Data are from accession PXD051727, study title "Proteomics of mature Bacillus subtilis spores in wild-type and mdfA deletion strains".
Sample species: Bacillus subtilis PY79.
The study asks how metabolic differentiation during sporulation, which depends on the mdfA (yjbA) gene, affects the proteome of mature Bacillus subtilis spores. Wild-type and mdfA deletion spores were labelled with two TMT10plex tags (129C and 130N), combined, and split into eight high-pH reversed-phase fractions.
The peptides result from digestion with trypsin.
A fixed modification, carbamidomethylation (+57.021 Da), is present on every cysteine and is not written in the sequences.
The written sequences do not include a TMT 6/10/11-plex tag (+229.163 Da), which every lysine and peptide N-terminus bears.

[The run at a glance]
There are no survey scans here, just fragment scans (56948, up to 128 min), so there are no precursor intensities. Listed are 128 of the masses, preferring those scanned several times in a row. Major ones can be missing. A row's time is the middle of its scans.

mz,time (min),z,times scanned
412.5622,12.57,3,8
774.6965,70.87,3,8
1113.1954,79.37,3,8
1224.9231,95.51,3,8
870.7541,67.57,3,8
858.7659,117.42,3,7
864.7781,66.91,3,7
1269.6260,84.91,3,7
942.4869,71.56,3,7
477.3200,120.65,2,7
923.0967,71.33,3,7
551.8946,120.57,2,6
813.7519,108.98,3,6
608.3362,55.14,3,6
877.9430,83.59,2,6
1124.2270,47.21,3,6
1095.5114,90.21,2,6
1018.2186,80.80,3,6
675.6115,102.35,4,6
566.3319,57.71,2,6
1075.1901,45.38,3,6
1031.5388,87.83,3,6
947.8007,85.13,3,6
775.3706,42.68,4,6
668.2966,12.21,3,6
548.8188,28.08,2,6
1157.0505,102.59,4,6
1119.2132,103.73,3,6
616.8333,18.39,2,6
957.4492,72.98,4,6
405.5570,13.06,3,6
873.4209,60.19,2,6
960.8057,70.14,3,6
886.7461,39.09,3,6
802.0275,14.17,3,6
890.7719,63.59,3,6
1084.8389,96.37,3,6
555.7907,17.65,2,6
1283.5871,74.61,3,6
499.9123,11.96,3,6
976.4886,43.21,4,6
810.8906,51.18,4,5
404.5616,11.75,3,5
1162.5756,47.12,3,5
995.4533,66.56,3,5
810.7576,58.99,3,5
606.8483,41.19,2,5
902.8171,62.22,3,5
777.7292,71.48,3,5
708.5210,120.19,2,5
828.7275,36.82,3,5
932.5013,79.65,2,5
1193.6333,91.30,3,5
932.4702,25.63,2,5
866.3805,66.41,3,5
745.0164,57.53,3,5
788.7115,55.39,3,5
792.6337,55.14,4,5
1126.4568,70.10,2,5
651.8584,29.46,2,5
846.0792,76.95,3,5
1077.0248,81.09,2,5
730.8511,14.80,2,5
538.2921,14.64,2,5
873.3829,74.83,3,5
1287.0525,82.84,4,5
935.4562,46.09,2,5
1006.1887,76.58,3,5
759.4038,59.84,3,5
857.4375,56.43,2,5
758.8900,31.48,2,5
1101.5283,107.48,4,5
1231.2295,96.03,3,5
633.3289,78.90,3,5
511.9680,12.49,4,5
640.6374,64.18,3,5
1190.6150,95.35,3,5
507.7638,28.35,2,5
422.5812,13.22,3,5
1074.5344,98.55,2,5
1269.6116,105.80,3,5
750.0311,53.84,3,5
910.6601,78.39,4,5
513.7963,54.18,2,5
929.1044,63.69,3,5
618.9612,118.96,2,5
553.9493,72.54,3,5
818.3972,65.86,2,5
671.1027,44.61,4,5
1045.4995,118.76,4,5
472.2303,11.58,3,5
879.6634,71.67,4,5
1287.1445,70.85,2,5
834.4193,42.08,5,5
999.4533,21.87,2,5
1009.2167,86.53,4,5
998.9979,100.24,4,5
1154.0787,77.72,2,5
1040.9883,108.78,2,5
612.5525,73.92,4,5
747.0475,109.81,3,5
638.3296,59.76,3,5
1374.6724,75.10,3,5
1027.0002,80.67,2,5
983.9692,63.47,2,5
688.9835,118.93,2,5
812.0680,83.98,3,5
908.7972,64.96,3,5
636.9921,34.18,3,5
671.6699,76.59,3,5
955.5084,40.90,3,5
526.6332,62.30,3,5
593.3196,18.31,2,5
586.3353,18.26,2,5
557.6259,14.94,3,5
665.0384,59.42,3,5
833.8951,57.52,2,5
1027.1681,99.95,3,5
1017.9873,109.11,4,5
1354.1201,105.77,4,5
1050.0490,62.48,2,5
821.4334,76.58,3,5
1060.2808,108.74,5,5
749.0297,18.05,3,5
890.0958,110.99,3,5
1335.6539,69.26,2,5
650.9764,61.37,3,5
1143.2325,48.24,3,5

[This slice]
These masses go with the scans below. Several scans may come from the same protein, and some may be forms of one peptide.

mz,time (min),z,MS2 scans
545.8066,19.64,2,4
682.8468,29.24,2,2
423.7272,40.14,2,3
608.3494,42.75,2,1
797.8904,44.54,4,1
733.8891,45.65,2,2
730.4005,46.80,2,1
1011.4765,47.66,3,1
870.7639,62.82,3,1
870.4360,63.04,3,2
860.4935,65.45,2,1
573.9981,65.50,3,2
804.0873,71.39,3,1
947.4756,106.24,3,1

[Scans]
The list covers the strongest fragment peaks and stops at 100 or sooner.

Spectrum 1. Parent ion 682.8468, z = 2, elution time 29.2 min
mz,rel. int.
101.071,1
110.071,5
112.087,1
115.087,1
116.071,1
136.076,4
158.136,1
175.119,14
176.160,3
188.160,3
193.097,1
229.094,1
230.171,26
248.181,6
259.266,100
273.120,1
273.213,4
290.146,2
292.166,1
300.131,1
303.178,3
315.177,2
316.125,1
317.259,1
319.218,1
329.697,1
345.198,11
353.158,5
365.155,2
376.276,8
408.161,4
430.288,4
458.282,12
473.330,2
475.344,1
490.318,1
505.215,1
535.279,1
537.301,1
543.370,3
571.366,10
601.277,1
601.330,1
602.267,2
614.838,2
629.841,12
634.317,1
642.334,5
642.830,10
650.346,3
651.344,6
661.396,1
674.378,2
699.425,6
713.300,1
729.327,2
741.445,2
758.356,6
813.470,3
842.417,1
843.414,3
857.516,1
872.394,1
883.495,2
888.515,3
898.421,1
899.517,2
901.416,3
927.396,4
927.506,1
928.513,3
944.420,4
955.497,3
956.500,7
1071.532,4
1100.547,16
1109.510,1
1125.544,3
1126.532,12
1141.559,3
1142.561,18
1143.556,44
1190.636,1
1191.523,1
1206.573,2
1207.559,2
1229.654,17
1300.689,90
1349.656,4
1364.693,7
Peptide: DLIQNNM[Oxidation]DR at M+1 (highly likely)
Fragment matches:
y1 175.119
y2 290.146
b1 345.198
b2 458.282
b3 571.366
b4 699.425
b5 813.470
b6 927.506
y2-NH3 273.120
y6-CH4SO 729.327
y7-CH4SO 842.417
y8-CH4SO 955.497
a2 430.288
a3 543.370
a6 899.517
prec-CH4SO 2+ 650.346
imm Q 101.071
imm R-NH3 112.087
intact tag 230.171
y7-CH4SO isotope 843.414
b6 isotope 928.513
y8-CH4SO isotope 956.500

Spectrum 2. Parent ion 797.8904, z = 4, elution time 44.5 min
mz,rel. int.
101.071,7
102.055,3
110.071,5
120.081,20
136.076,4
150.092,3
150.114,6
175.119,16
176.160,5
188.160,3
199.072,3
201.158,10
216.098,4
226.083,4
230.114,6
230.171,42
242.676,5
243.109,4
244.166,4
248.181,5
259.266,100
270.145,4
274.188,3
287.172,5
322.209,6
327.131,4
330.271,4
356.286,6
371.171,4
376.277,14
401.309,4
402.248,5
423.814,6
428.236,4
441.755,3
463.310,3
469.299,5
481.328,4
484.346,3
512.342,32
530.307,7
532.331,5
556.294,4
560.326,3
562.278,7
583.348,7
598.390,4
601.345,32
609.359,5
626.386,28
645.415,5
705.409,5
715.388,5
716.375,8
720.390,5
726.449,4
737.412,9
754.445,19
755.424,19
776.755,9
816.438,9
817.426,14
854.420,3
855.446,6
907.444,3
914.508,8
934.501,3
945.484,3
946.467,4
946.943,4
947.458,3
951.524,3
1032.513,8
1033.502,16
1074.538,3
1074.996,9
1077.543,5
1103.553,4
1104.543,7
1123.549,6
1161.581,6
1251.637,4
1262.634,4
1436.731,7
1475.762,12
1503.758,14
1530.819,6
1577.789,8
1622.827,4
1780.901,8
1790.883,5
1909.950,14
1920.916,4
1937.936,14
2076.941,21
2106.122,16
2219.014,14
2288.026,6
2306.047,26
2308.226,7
Peptide: RQNQQSASGQGQYGTEFGSETDAQQVR at M+2 (more likely than not)
Fragment matches:
y1 175.119
y2 274.188
y3 402.248
y4 530.307
y5 601.345
y6 716.375
y7 817.426
y8 946.467
y9 1033.502
b8-H2O 2+ 556.294
imm Q 101.071
imm E 102.055
imm F 120.081
imm Y 136.076
intact tag 230.171

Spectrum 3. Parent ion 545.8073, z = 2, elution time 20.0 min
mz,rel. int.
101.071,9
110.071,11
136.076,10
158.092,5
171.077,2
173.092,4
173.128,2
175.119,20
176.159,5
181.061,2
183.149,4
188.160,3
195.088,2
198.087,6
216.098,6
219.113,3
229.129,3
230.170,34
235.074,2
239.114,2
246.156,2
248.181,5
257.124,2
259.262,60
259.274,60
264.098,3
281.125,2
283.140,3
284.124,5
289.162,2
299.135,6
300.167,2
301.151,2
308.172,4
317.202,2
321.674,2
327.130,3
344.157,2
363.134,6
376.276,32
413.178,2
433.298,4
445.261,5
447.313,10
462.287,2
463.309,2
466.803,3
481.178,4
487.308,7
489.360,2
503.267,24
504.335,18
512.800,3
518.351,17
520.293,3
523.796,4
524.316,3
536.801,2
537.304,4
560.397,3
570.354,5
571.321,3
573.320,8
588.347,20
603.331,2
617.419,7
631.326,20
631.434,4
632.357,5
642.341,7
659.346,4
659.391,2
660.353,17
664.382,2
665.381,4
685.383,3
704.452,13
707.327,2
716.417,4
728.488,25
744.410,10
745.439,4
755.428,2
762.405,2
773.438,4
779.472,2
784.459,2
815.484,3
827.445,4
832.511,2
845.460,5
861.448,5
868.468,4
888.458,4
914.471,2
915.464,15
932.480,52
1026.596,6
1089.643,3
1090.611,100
Peptide: GTDQLTAR (more likely than not)
Fragment matches:
y1 175.119
y2 246.156
y5 588.347
b3 503.267
b4 631.326
b5 744.410
b6 845.460
y1-NH3 158.092
y2-NH3 229.129
y5-NH3 571.321
b6-H2O 827.445
a4 603.331
a5 716.417
prec-H2O 2+ 536.801
prec 1090.611
imm Q 101.071
intact tag 230.170

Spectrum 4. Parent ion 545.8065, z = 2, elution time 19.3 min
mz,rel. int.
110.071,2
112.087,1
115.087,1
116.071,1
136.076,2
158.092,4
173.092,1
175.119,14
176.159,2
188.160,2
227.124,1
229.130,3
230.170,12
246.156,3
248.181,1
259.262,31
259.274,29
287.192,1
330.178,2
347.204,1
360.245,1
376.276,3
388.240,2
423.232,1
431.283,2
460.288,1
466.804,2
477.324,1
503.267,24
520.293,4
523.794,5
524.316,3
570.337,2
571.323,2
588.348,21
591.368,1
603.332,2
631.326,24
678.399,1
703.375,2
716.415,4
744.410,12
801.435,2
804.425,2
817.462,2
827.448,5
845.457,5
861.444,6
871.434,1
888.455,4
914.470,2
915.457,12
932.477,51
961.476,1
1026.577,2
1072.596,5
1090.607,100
Peptide: GTDQLTAR (almost certain)
Fragment matches:
y1 175.119
y2 246.156
y3 347.204
y4 460.288
y5 588.348
y6 703.375
y7 804.425
b1 287.192
b2 388.240
b3 503.267
b4 631.326
b5 744.410
b6 845.457
y1-NH3 158.092
y2-NH3 229.130
y3-NH3 330.178
y5-H2O 570.337
y5-NH3 571.323
b6-H2O 827.448
a2 360.245
a4 603.332
a5 716.415
a6 817.462
prec 1090.607
imm R-NH3 112.087
intact tag 230.170

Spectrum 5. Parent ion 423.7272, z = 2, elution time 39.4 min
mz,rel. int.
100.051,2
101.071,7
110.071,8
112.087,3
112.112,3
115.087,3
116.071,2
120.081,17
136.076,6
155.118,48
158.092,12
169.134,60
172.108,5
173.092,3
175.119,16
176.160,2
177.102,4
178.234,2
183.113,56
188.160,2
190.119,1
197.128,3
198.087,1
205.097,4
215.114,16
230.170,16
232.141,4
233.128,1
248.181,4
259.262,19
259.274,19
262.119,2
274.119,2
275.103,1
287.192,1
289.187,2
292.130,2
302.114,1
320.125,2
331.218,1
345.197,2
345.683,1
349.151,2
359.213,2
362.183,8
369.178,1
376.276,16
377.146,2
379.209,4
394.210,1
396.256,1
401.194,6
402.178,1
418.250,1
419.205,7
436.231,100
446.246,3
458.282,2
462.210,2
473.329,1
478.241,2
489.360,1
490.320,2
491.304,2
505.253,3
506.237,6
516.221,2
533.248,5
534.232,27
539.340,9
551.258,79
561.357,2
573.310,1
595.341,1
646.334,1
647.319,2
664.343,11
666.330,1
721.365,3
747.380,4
Peptide: not identified

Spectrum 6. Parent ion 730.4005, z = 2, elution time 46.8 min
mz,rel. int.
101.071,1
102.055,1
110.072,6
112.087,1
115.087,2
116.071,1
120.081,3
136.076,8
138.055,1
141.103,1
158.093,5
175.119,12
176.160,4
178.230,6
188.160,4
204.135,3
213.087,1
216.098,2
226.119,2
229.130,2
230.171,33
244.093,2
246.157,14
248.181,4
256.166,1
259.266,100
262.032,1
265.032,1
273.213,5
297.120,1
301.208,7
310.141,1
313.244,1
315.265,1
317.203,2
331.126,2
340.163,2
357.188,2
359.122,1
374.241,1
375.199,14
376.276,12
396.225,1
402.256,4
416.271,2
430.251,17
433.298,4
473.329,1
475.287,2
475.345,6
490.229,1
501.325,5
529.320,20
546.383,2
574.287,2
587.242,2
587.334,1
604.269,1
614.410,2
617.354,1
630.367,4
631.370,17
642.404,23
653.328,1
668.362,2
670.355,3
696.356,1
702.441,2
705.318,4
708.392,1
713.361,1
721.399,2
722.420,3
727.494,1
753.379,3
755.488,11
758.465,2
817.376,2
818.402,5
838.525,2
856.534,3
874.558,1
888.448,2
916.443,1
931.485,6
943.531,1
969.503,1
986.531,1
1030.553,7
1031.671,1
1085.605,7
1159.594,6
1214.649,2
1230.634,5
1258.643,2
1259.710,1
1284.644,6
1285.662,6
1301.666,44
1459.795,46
Peptide: AEVLLTNDEAR (almost certain)
Fragment matches:
y1 175.119
y2 246.157
y3 375.199
y4 490.229
y5 604.269
y6 705.318
y7 818.402
y8 931.485
y9 1030.553
y10 1159.594
b1 301.208
b2 430.251
b3 529.320
b4 642.404
b5 755.488
b6 856.534
b8 1085.605
b9 1214.649
y1-NH3 158.093
y2-NH3 229.130
y3-H2O 357.188
y5-NH3 587.242
b6-H2O 838.525
a1 273.213
a2 402.256
a3 501.325
a4 614.410
a5 727.494
prec-H2O 2+ 721.399
prec 1459.795
internal TND 331.126
internal NDE 359.122
imm E 102.055
imm R-NH3 112.087
intact tag 230.171

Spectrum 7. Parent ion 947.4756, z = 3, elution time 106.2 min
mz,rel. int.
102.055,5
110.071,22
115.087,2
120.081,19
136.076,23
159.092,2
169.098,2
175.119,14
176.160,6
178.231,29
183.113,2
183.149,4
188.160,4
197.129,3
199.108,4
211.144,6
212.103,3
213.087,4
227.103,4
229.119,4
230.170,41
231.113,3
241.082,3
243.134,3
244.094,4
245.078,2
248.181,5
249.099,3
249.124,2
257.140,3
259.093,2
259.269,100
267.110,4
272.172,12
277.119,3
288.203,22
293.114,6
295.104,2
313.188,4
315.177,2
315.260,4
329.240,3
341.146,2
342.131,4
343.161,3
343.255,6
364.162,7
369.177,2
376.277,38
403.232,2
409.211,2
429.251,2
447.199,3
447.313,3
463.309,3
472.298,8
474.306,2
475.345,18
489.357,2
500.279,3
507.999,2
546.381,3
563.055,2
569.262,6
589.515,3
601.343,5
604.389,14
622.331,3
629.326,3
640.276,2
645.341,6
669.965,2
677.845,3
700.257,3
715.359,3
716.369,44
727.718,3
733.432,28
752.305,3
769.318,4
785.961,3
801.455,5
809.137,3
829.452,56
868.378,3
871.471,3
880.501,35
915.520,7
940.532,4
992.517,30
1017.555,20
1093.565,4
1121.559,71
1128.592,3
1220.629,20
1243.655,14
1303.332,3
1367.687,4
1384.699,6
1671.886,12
Peptide: IEEDLYEVFTEPEHFEEVK (highly likely)
Fragment matches:
y1 376.277
y2 475.345
y3 604.389
y4 733.432
y5 880.501
y6 1017.555
y8 1243.655
y8 2+ 622.331
b1 343.255
b2 472.298
b3 601.343
b4 716.369
b5 829.452
b6 992.517
b7 1121.559
b8 1220.629
b9 1367.687
y6-H2O 2+ 500.279
y7-H2O 1128.592
y9-H2O 2+ 677.845
a1 315.260
a5 801.455
a7 1093.565
internal EP-CO 199.108
internal EP 227.103
internal DL 229.119
internal FT-H2O 231.113
internal EE-H2O 241.082
internal ED 245.078
internal EH-H2O 249.099
internal FT 249.124
internal EE 259.093
internal EH 267.110
internal FE 277.119
internal YE 293.114
internal PEH 364.162
internal PEHFE 640.276
internal PEHFEE 769.318
imm E 102.055
imm H 110.071
imm F 120.081
imm Y 136.076
intact tag 230.170

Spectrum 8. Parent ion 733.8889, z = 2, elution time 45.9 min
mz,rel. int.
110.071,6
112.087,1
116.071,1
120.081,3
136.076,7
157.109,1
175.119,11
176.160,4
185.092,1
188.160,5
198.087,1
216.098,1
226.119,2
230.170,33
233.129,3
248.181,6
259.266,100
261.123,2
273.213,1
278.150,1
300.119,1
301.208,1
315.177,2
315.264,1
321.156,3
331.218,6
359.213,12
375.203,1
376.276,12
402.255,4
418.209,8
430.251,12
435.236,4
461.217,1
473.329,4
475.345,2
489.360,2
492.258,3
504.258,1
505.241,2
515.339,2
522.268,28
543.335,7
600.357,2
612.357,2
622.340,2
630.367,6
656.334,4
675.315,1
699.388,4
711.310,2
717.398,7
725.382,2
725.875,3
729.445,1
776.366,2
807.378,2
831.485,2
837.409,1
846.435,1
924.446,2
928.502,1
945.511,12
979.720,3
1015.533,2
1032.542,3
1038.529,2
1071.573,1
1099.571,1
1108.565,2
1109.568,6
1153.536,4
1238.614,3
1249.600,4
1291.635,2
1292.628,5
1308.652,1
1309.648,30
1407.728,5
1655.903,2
Peptide: EAISSIDSPYR (almost certain)
Fragment matches:
y1 175.119
y3 435.236
y4 522.268
y7 837.409
y8 924.446
y10 1108.565
b1 359.213
b2 430.251
b3 543.335
b4 630.367
b5 717.398
b7 945.511
b8 1032.542
y1-H2O 157.109
y2-NH3 321.156
y3-NH3 418.209
y4-H2O 504.258
y4-NH3 505.241
b4-H2O 612.357
b5-H2O 699.388
a1 331.218
a2 402.255
a3 515.339
prec-NH3 2+ 725.382
internal DSP 300.119
imm R-NH3 112.087
imm Y 136.076
intact tag 230.170

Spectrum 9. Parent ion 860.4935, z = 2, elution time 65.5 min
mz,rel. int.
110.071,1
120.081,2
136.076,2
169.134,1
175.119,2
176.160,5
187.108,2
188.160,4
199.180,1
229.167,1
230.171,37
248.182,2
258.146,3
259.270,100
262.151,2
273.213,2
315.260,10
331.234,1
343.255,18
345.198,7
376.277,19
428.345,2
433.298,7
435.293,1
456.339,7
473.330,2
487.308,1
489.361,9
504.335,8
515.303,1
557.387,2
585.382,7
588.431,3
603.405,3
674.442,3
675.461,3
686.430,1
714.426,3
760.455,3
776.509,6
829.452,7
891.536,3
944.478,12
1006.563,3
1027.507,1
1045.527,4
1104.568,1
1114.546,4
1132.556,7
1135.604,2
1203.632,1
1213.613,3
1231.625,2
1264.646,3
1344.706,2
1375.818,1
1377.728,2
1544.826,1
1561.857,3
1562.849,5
Peptide: LIEEDDTSVLK (almost certain)
Fragment matches:
y1 376.277
y2 489.361
y3 588.431
y4 675.461
y5 776.509
y6 891.536
y7 1006.563
y8 1135.604
y9 1264.646
y10 1377.728
b1 343.255
b2 456.339
b3 585.382
b4 714.426
b5 829.452
b6 944.478
b7 1045.527
b8 1132.556
b9 1231.625
b10 1344.706
b7-H2O 1027.507
b8-H2O 1114.546
b9-H2O 1213.613
a1 315.260
a2 428.345
a3 557.387
a4 686.430
a8 1104.568
a9 1203.632
intact tag 230.171

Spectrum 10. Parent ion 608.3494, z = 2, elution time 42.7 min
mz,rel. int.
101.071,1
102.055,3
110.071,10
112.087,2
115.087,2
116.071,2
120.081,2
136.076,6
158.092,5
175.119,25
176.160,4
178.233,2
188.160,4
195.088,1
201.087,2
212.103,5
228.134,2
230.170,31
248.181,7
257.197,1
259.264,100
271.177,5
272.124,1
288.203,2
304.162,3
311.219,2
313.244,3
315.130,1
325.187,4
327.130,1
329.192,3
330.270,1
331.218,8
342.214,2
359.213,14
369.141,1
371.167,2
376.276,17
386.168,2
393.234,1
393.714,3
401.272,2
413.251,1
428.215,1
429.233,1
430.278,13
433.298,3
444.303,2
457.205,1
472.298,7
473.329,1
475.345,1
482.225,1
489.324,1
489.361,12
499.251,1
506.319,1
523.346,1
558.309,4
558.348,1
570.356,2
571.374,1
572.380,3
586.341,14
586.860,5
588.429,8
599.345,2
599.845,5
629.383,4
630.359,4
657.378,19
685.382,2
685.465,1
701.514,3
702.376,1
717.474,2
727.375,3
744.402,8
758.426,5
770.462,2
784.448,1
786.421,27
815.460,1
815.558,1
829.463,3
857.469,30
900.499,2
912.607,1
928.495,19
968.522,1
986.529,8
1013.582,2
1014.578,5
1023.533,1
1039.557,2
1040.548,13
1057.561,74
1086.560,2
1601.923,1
Peptide: EINAEAALR (almost certain)
Fragment matches:
y1 175.119
y2 288.203
y4 430.278
y6 630.359
y7 744.402
b1 359.213
b2 472.298
b3 586.341
b4 657.378
b5 786.421
b7 928.495
y1-NH3 158.092
y2-NH3 271.177
y3-NH3 342.214
y4-NH3 413.251
y7-NH3 727.375
a1 331.218
a2 444.303
a3 558.348
a4 629.383
a5 758.426
a7 900.499
prec-H2O 2+ 599.345
internal AEA 272.124
internal NAE 315.130
internal NAEA 386.168
internal INAE 428.215
imm E 102.055
imm R-NH3 112.087
intact tag 230.170

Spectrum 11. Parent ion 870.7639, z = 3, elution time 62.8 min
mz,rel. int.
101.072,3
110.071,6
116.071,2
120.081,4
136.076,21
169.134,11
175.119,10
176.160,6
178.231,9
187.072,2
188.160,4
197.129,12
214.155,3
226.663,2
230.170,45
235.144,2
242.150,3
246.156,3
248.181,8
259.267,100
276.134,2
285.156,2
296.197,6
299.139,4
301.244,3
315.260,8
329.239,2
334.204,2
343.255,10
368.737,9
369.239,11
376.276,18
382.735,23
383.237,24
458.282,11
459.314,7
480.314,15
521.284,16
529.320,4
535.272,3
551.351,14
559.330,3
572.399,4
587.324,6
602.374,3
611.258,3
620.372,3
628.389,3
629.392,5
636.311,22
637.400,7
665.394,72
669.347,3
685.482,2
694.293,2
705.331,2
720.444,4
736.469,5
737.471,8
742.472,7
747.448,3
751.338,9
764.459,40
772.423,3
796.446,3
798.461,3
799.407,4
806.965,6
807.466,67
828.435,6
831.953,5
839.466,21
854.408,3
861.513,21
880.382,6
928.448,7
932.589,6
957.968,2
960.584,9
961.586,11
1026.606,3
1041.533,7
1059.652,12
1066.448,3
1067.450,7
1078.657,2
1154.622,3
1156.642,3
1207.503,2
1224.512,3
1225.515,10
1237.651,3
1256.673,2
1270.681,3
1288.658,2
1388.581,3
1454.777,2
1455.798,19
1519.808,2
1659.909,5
Peptide: IHANVPVVYYGTGEEN[Deamidated]DFQAR at M+1 (highly likely)
Fragment matches:
y1 175.119
y2 246.156
y4 521.284
y5 636.311
y6 751.338
y7 880.382
y9 1066.448
y11 1224.512
y12 2+ 694.293
b1 343.255
b2 480.314
b3 551.351
b4 665.394
b5 764.459
b5 2+ 382.735
b6 861.513
b7 960.584
b8 1059.652
b12 2+ 772.423
a1 315.260
a4 637.400
a5 736.469
a7 932.589
internal ANV 285.156
internal VPV 296.197
imm Q 101.072
imm H 110.071
imm F 120.081
imm Y 136.076
intact tag 230.170
b5 2+ isotope 383.237
a5 isotope 737.471
b7 isotope 961.586
y9 isotope 1067.450
y11 isotope 1225.515

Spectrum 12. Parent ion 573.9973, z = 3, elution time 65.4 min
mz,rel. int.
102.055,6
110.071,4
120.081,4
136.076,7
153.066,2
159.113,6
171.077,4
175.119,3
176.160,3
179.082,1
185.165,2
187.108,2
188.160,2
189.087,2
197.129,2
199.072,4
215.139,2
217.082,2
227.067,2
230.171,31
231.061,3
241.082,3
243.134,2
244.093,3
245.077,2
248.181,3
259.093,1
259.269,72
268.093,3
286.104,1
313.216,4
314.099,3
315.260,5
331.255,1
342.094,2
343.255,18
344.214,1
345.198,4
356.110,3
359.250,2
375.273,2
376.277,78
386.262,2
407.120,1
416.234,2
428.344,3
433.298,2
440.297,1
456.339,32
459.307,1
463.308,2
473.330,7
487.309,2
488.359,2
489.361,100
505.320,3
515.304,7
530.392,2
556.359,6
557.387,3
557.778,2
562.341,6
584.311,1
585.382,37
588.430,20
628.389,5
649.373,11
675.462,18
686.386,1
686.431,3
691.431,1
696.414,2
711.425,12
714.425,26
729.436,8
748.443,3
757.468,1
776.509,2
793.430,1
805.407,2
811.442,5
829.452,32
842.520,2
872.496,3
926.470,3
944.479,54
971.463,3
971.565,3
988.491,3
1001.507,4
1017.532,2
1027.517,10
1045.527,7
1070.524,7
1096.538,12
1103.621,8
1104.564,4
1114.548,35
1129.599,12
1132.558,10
The same neutral mass as scan 9, in a different charge state and at about the same time. Shared peaks include that scan's b6, b7, b8, y1, y2, y3, y4 and y5.
Peptide: LIEEDDTSVLK (almost certain)
Fragment matches:
y1 376.277
y2 489.361
y3 588.430
y4 675.462
y5 776.509
b1 343.255
b2 456.339
b3 585.382
b4 714.425
b5 829.452
b6 944.479
b7 1045.527
b8 1132.558
y1-NH3 359.250
b4-H2O 696.414
b5-H2O 811.442
b6-H2O 926.470
b7-H2O 1027.517
b8-H2O 1114.548
a1 315.260
a2 428.344
a3 557.387
a4 686.431
a7 1017.532
a8 1104.564
internal SV-CO 159.113
internal TS-H2O 171.077
internal SV 187.108
internal TS 189.087
internal DT-H2O 199.072
internal IE-CO 215.139
internal DT 217.082
internal ED-H2O 227.067
internal DD 231.061
internal EE-H2O 241.082
internal IE 243.134
internal ED 245.077
internal EE 259.093
imm E 102.055
intact tag 230.171

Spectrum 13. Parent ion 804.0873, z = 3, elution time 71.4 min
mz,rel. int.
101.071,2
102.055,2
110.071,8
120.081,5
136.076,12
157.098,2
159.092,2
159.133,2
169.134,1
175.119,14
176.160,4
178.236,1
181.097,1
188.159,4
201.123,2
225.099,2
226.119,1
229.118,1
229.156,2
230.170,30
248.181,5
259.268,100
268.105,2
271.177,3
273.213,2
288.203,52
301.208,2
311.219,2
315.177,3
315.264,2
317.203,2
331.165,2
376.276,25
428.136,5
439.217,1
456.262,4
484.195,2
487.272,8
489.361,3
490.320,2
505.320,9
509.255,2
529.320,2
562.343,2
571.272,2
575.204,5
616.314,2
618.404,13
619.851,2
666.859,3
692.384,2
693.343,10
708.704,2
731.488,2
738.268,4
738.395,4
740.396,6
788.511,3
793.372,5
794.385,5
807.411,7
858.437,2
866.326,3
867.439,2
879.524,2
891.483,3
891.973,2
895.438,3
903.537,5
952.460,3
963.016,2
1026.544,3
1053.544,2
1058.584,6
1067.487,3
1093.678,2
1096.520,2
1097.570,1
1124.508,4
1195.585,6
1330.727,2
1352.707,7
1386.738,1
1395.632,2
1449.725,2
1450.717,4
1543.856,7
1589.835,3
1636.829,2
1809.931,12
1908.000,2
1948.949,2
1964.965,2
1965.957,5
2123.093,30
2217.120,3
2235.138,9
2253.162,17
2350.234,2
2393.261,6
Peptide: SFNDTTGN[Deamidated]GVGDLNGIIEK (almost certain)
Fragment matches:
y1 376.276
y2 505.320
y3 618.404
y4 731.488
y5 788.511
b1 317.203
b4 693.343
b5 794.385
b6 895.438
b7 952.460
b8 1067.487
b9 1124.508
b12 1395.632
a6 867.439
a9 1096.520
imm E 102.055
imm F 120.081
intact tag 230.170

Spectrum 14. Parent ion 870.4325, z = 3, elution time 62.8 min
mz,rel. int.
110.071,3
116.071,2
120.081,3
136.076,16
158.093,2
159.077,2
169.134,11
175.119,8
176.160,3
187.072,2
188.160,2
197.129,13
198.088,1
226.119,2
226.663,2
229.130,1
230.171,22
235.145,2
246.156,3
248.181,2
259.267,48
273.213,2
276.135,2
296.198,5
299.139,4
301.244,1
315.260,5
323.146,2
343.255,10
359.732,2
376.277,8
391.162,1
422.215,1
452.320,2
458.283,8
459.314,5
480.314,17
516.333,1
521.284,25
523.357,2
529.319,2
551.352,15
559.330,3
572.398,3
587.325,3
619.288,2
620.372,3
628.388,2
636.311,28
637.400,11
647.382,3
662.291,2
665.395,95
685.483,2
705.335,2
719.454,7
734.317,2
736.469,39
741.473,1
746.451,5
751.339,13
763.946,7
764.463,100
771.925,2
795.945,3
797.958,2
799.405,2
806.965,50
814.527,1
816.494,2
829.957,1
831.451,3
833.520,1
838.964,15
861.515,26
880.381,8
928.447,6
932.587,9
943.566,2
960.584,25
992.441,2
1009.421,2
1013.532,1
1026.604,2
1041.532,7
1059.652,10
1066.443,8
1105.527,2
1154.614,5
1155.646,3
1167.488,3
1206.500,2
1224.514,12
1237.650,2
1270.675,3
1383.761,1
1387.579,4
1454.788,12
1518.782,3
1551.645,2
Peptide: IHANVPVVYYGTGEEN[Deamidated]DFQAR (almost certain)
Fragment matches:
y1 175.119
y2 246.156
y4 521.284
y5 636.311
y6 751.339
y7 880.381
y8 1009.421
y9 1066.443
y10 1167.488
y11 1224.514
y12 1387.579
b1 343.255
b2 480.314
b3 551.352
b4 665.395
b5 764.463
b6 861.515
b7 960.584
b8 1059.652
y1-NH3 158.093
y2-NH3 229.130
y5-NH3 619.288
y6-NH3 734.317
y11-H2O 1206.500
b4-H2O 647.382
b5-H2O 746.451
b7-NH3 943.566
a1 315.260
a2 452.320
a3 523.357
a4 637.400
a5 736.469
a6 833.520
a7 932.587
internal GT 159.077
internal VP-CO 169.134
internal GE 187.072
internal VP 197.129
internal FQ 276.135
internal VPV 296.198
internal HAN 323.146
internal DFQ 391.162
internal HANV 422.215
imm H 110.071
imm F 120.081
imm Y 136.076
intact tag 230.171

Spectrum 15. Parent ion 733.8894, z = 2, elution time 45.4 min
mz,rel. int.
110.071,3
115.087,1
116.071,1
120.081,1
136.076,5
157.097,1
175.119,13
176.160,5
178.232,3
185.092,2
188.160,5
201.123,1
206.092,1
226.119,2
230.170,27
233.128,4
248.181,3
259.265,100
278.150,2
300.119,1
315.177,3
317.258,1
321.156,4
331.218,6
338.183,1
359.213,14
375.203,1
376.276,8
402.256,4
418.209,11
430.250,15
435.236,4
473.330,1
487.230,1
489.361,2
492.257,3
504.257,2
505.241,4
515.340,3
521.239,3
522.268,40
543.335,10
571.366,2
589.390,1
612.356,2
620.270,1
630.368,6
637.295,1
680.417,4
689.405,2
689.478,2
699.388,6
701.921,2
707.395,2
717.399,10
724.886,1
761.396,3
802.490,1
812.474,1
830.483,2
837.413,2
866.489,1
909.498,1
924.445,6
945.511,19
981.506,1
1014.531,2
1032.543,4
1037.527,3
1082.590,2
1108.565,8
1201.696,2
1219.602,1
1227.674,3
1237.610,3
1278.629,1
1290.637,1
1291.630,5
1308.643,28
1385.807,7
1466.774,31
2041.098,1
Same precursor as scan 8. The peaks in common include scan 8's b7, b8, y1, y3, y4, y7, y8 and y10.
Peptide: EAISSIDSPYR (almost certain)
Fragment matches:
y1 175.119
y2 338.183
y3 435.236
y4 522.268
y5 637.295
y7 837.413
y8 924.445
y9 1037.527
y10 1108.565
b1 359.213
b2 430.250
b3 543.335
b4 630.368
b5 717.399
b6 830.483
b7 945.511
b8 1032.543
y2-NH3 321.156
y3-NH3 418.209
y4-H2O 504.257
y4-NH3 505.241
y5-NH3 620.270
b4-H2O 612.356
b5-H2O 699.388
b6-H2O 812.474
b8-H2O 1014.531
a1 331.218
a2 402.256
a3 515.340
a5 689.405
a6 802.490
prec-H2O 2+ 724.886
prec 1466.774
internal SP-CO 157.097
internal SP 185.092
internal IS 201.123
internal DSP 300.119
imm Y 136.076
intact tag 230.170

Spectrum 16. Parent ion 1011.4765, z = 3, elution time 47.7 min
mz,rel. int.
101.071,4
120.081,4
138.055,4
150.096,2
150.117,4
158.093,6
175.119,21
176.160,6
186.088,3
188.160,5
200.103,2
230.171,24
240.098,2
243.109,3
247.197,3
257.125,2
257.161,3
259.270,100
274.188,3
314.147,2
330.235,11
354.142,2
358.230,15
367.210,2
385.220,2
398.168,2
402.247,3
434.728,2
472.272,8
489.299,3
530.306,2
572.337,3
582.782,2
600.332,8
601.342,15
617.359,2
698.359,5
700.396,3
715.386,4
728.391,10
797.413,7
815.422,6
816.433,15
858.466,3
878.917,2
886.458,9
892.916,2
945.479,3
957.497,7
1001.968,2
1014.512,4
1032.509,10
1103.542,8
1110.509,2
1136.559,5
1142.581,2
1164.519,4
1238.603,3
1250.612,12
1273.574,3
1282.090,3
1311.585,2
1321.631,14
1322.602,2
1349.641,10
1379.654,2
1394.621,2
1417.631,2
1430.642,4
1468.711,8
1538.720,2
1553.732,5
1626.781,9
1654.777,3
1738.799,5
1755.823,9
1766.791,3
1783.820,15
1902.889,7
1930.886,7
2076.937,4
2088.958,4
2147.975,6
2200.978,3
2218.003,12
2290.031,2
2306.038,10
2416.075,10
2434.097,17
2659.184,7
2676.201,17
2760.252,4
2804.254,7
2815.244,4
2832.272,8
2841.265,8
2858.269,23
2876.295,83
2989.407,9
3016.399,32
Peptide: QNQQSASGQGQYGTEFGSETDAQQVR at M+2 (highly likely)
Fragment matches:
y1 175.119
y2 274.188
y3 402.247
y4 530.306
y5 601.342
b1 358.230
b2 472.272
b3 600.332
b4 728.391
b5 815.422
b6 886.458
y1-NH3 158.093
y2-NH3 257.161
y3-NH3 385.220
y6-H2O 698.359
b5-H2O 797.413
a1 330.235
a3 572.337
a4 700.396
a6 858.466
imm Q 101.071
imm F 120.081
intact tag 230.171
b5 isotope 816.433

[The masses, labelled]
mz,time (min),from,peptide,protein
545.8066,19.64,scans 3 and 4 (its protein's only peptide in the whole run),GTDQLTAR,yvbT (rests on one peptide)
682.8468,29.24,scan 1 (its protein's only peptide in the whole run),DLIQNNM[Oxidation]DR at M+1,cspR (rests on one peptide)
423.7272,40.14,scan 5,no label,-
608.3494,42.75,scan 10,EINAEAALR,treA
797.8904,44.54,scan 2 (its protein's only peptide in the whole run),RQNQQSASGQGQYGTEFGSETDAQQVR at M+2 (uncertain),"sspE, if the peptide is right (rests on one peptide)"
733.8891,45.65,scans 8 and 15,EAISSIDSPYR,treA
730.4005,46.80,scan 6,AEVLLTNDEAR,treA
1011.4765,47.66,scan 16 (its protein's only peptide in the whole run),QNQQSASGQGQYGTEFGSETDAQQVR at M+2,sspE (rests on one peptide)
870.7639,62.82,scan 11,IHANVPVVYYGTGEEN[Deamidated]DFQAR at M+1,murC
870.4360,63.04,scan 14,IHANVPVVYYGTGEEN[Deamidated]DFQAR,murC
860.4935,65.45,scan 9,LIEEDDTSVLK,murC
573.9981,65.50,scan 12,LIEEDDTSVLK,murC
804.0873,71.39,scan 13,SFNDTTGN[Deamidated]GVGDLNGIIEK,treA
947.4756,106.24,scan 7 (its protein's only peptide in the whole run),IEEDLYEVFTEPEHFEEVK,yrbC (rests on one peptide)

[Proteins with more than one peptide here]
- Scans 6, 8, 10, 13 and 15: 4 peptides of Trehalose-6-phosphate hydrolase (treA, P39795). These scans cover residues 21-39, 116-126, 446-454 and 529-539 of its 561 residues.
- Scans 9, 11, 12 and 14: 2 peptides of UDP-N-acetylmuramate--L-alanine ligase (murC, P40778). These scans cover residues 212-232 and 395-405 of its 432 residues.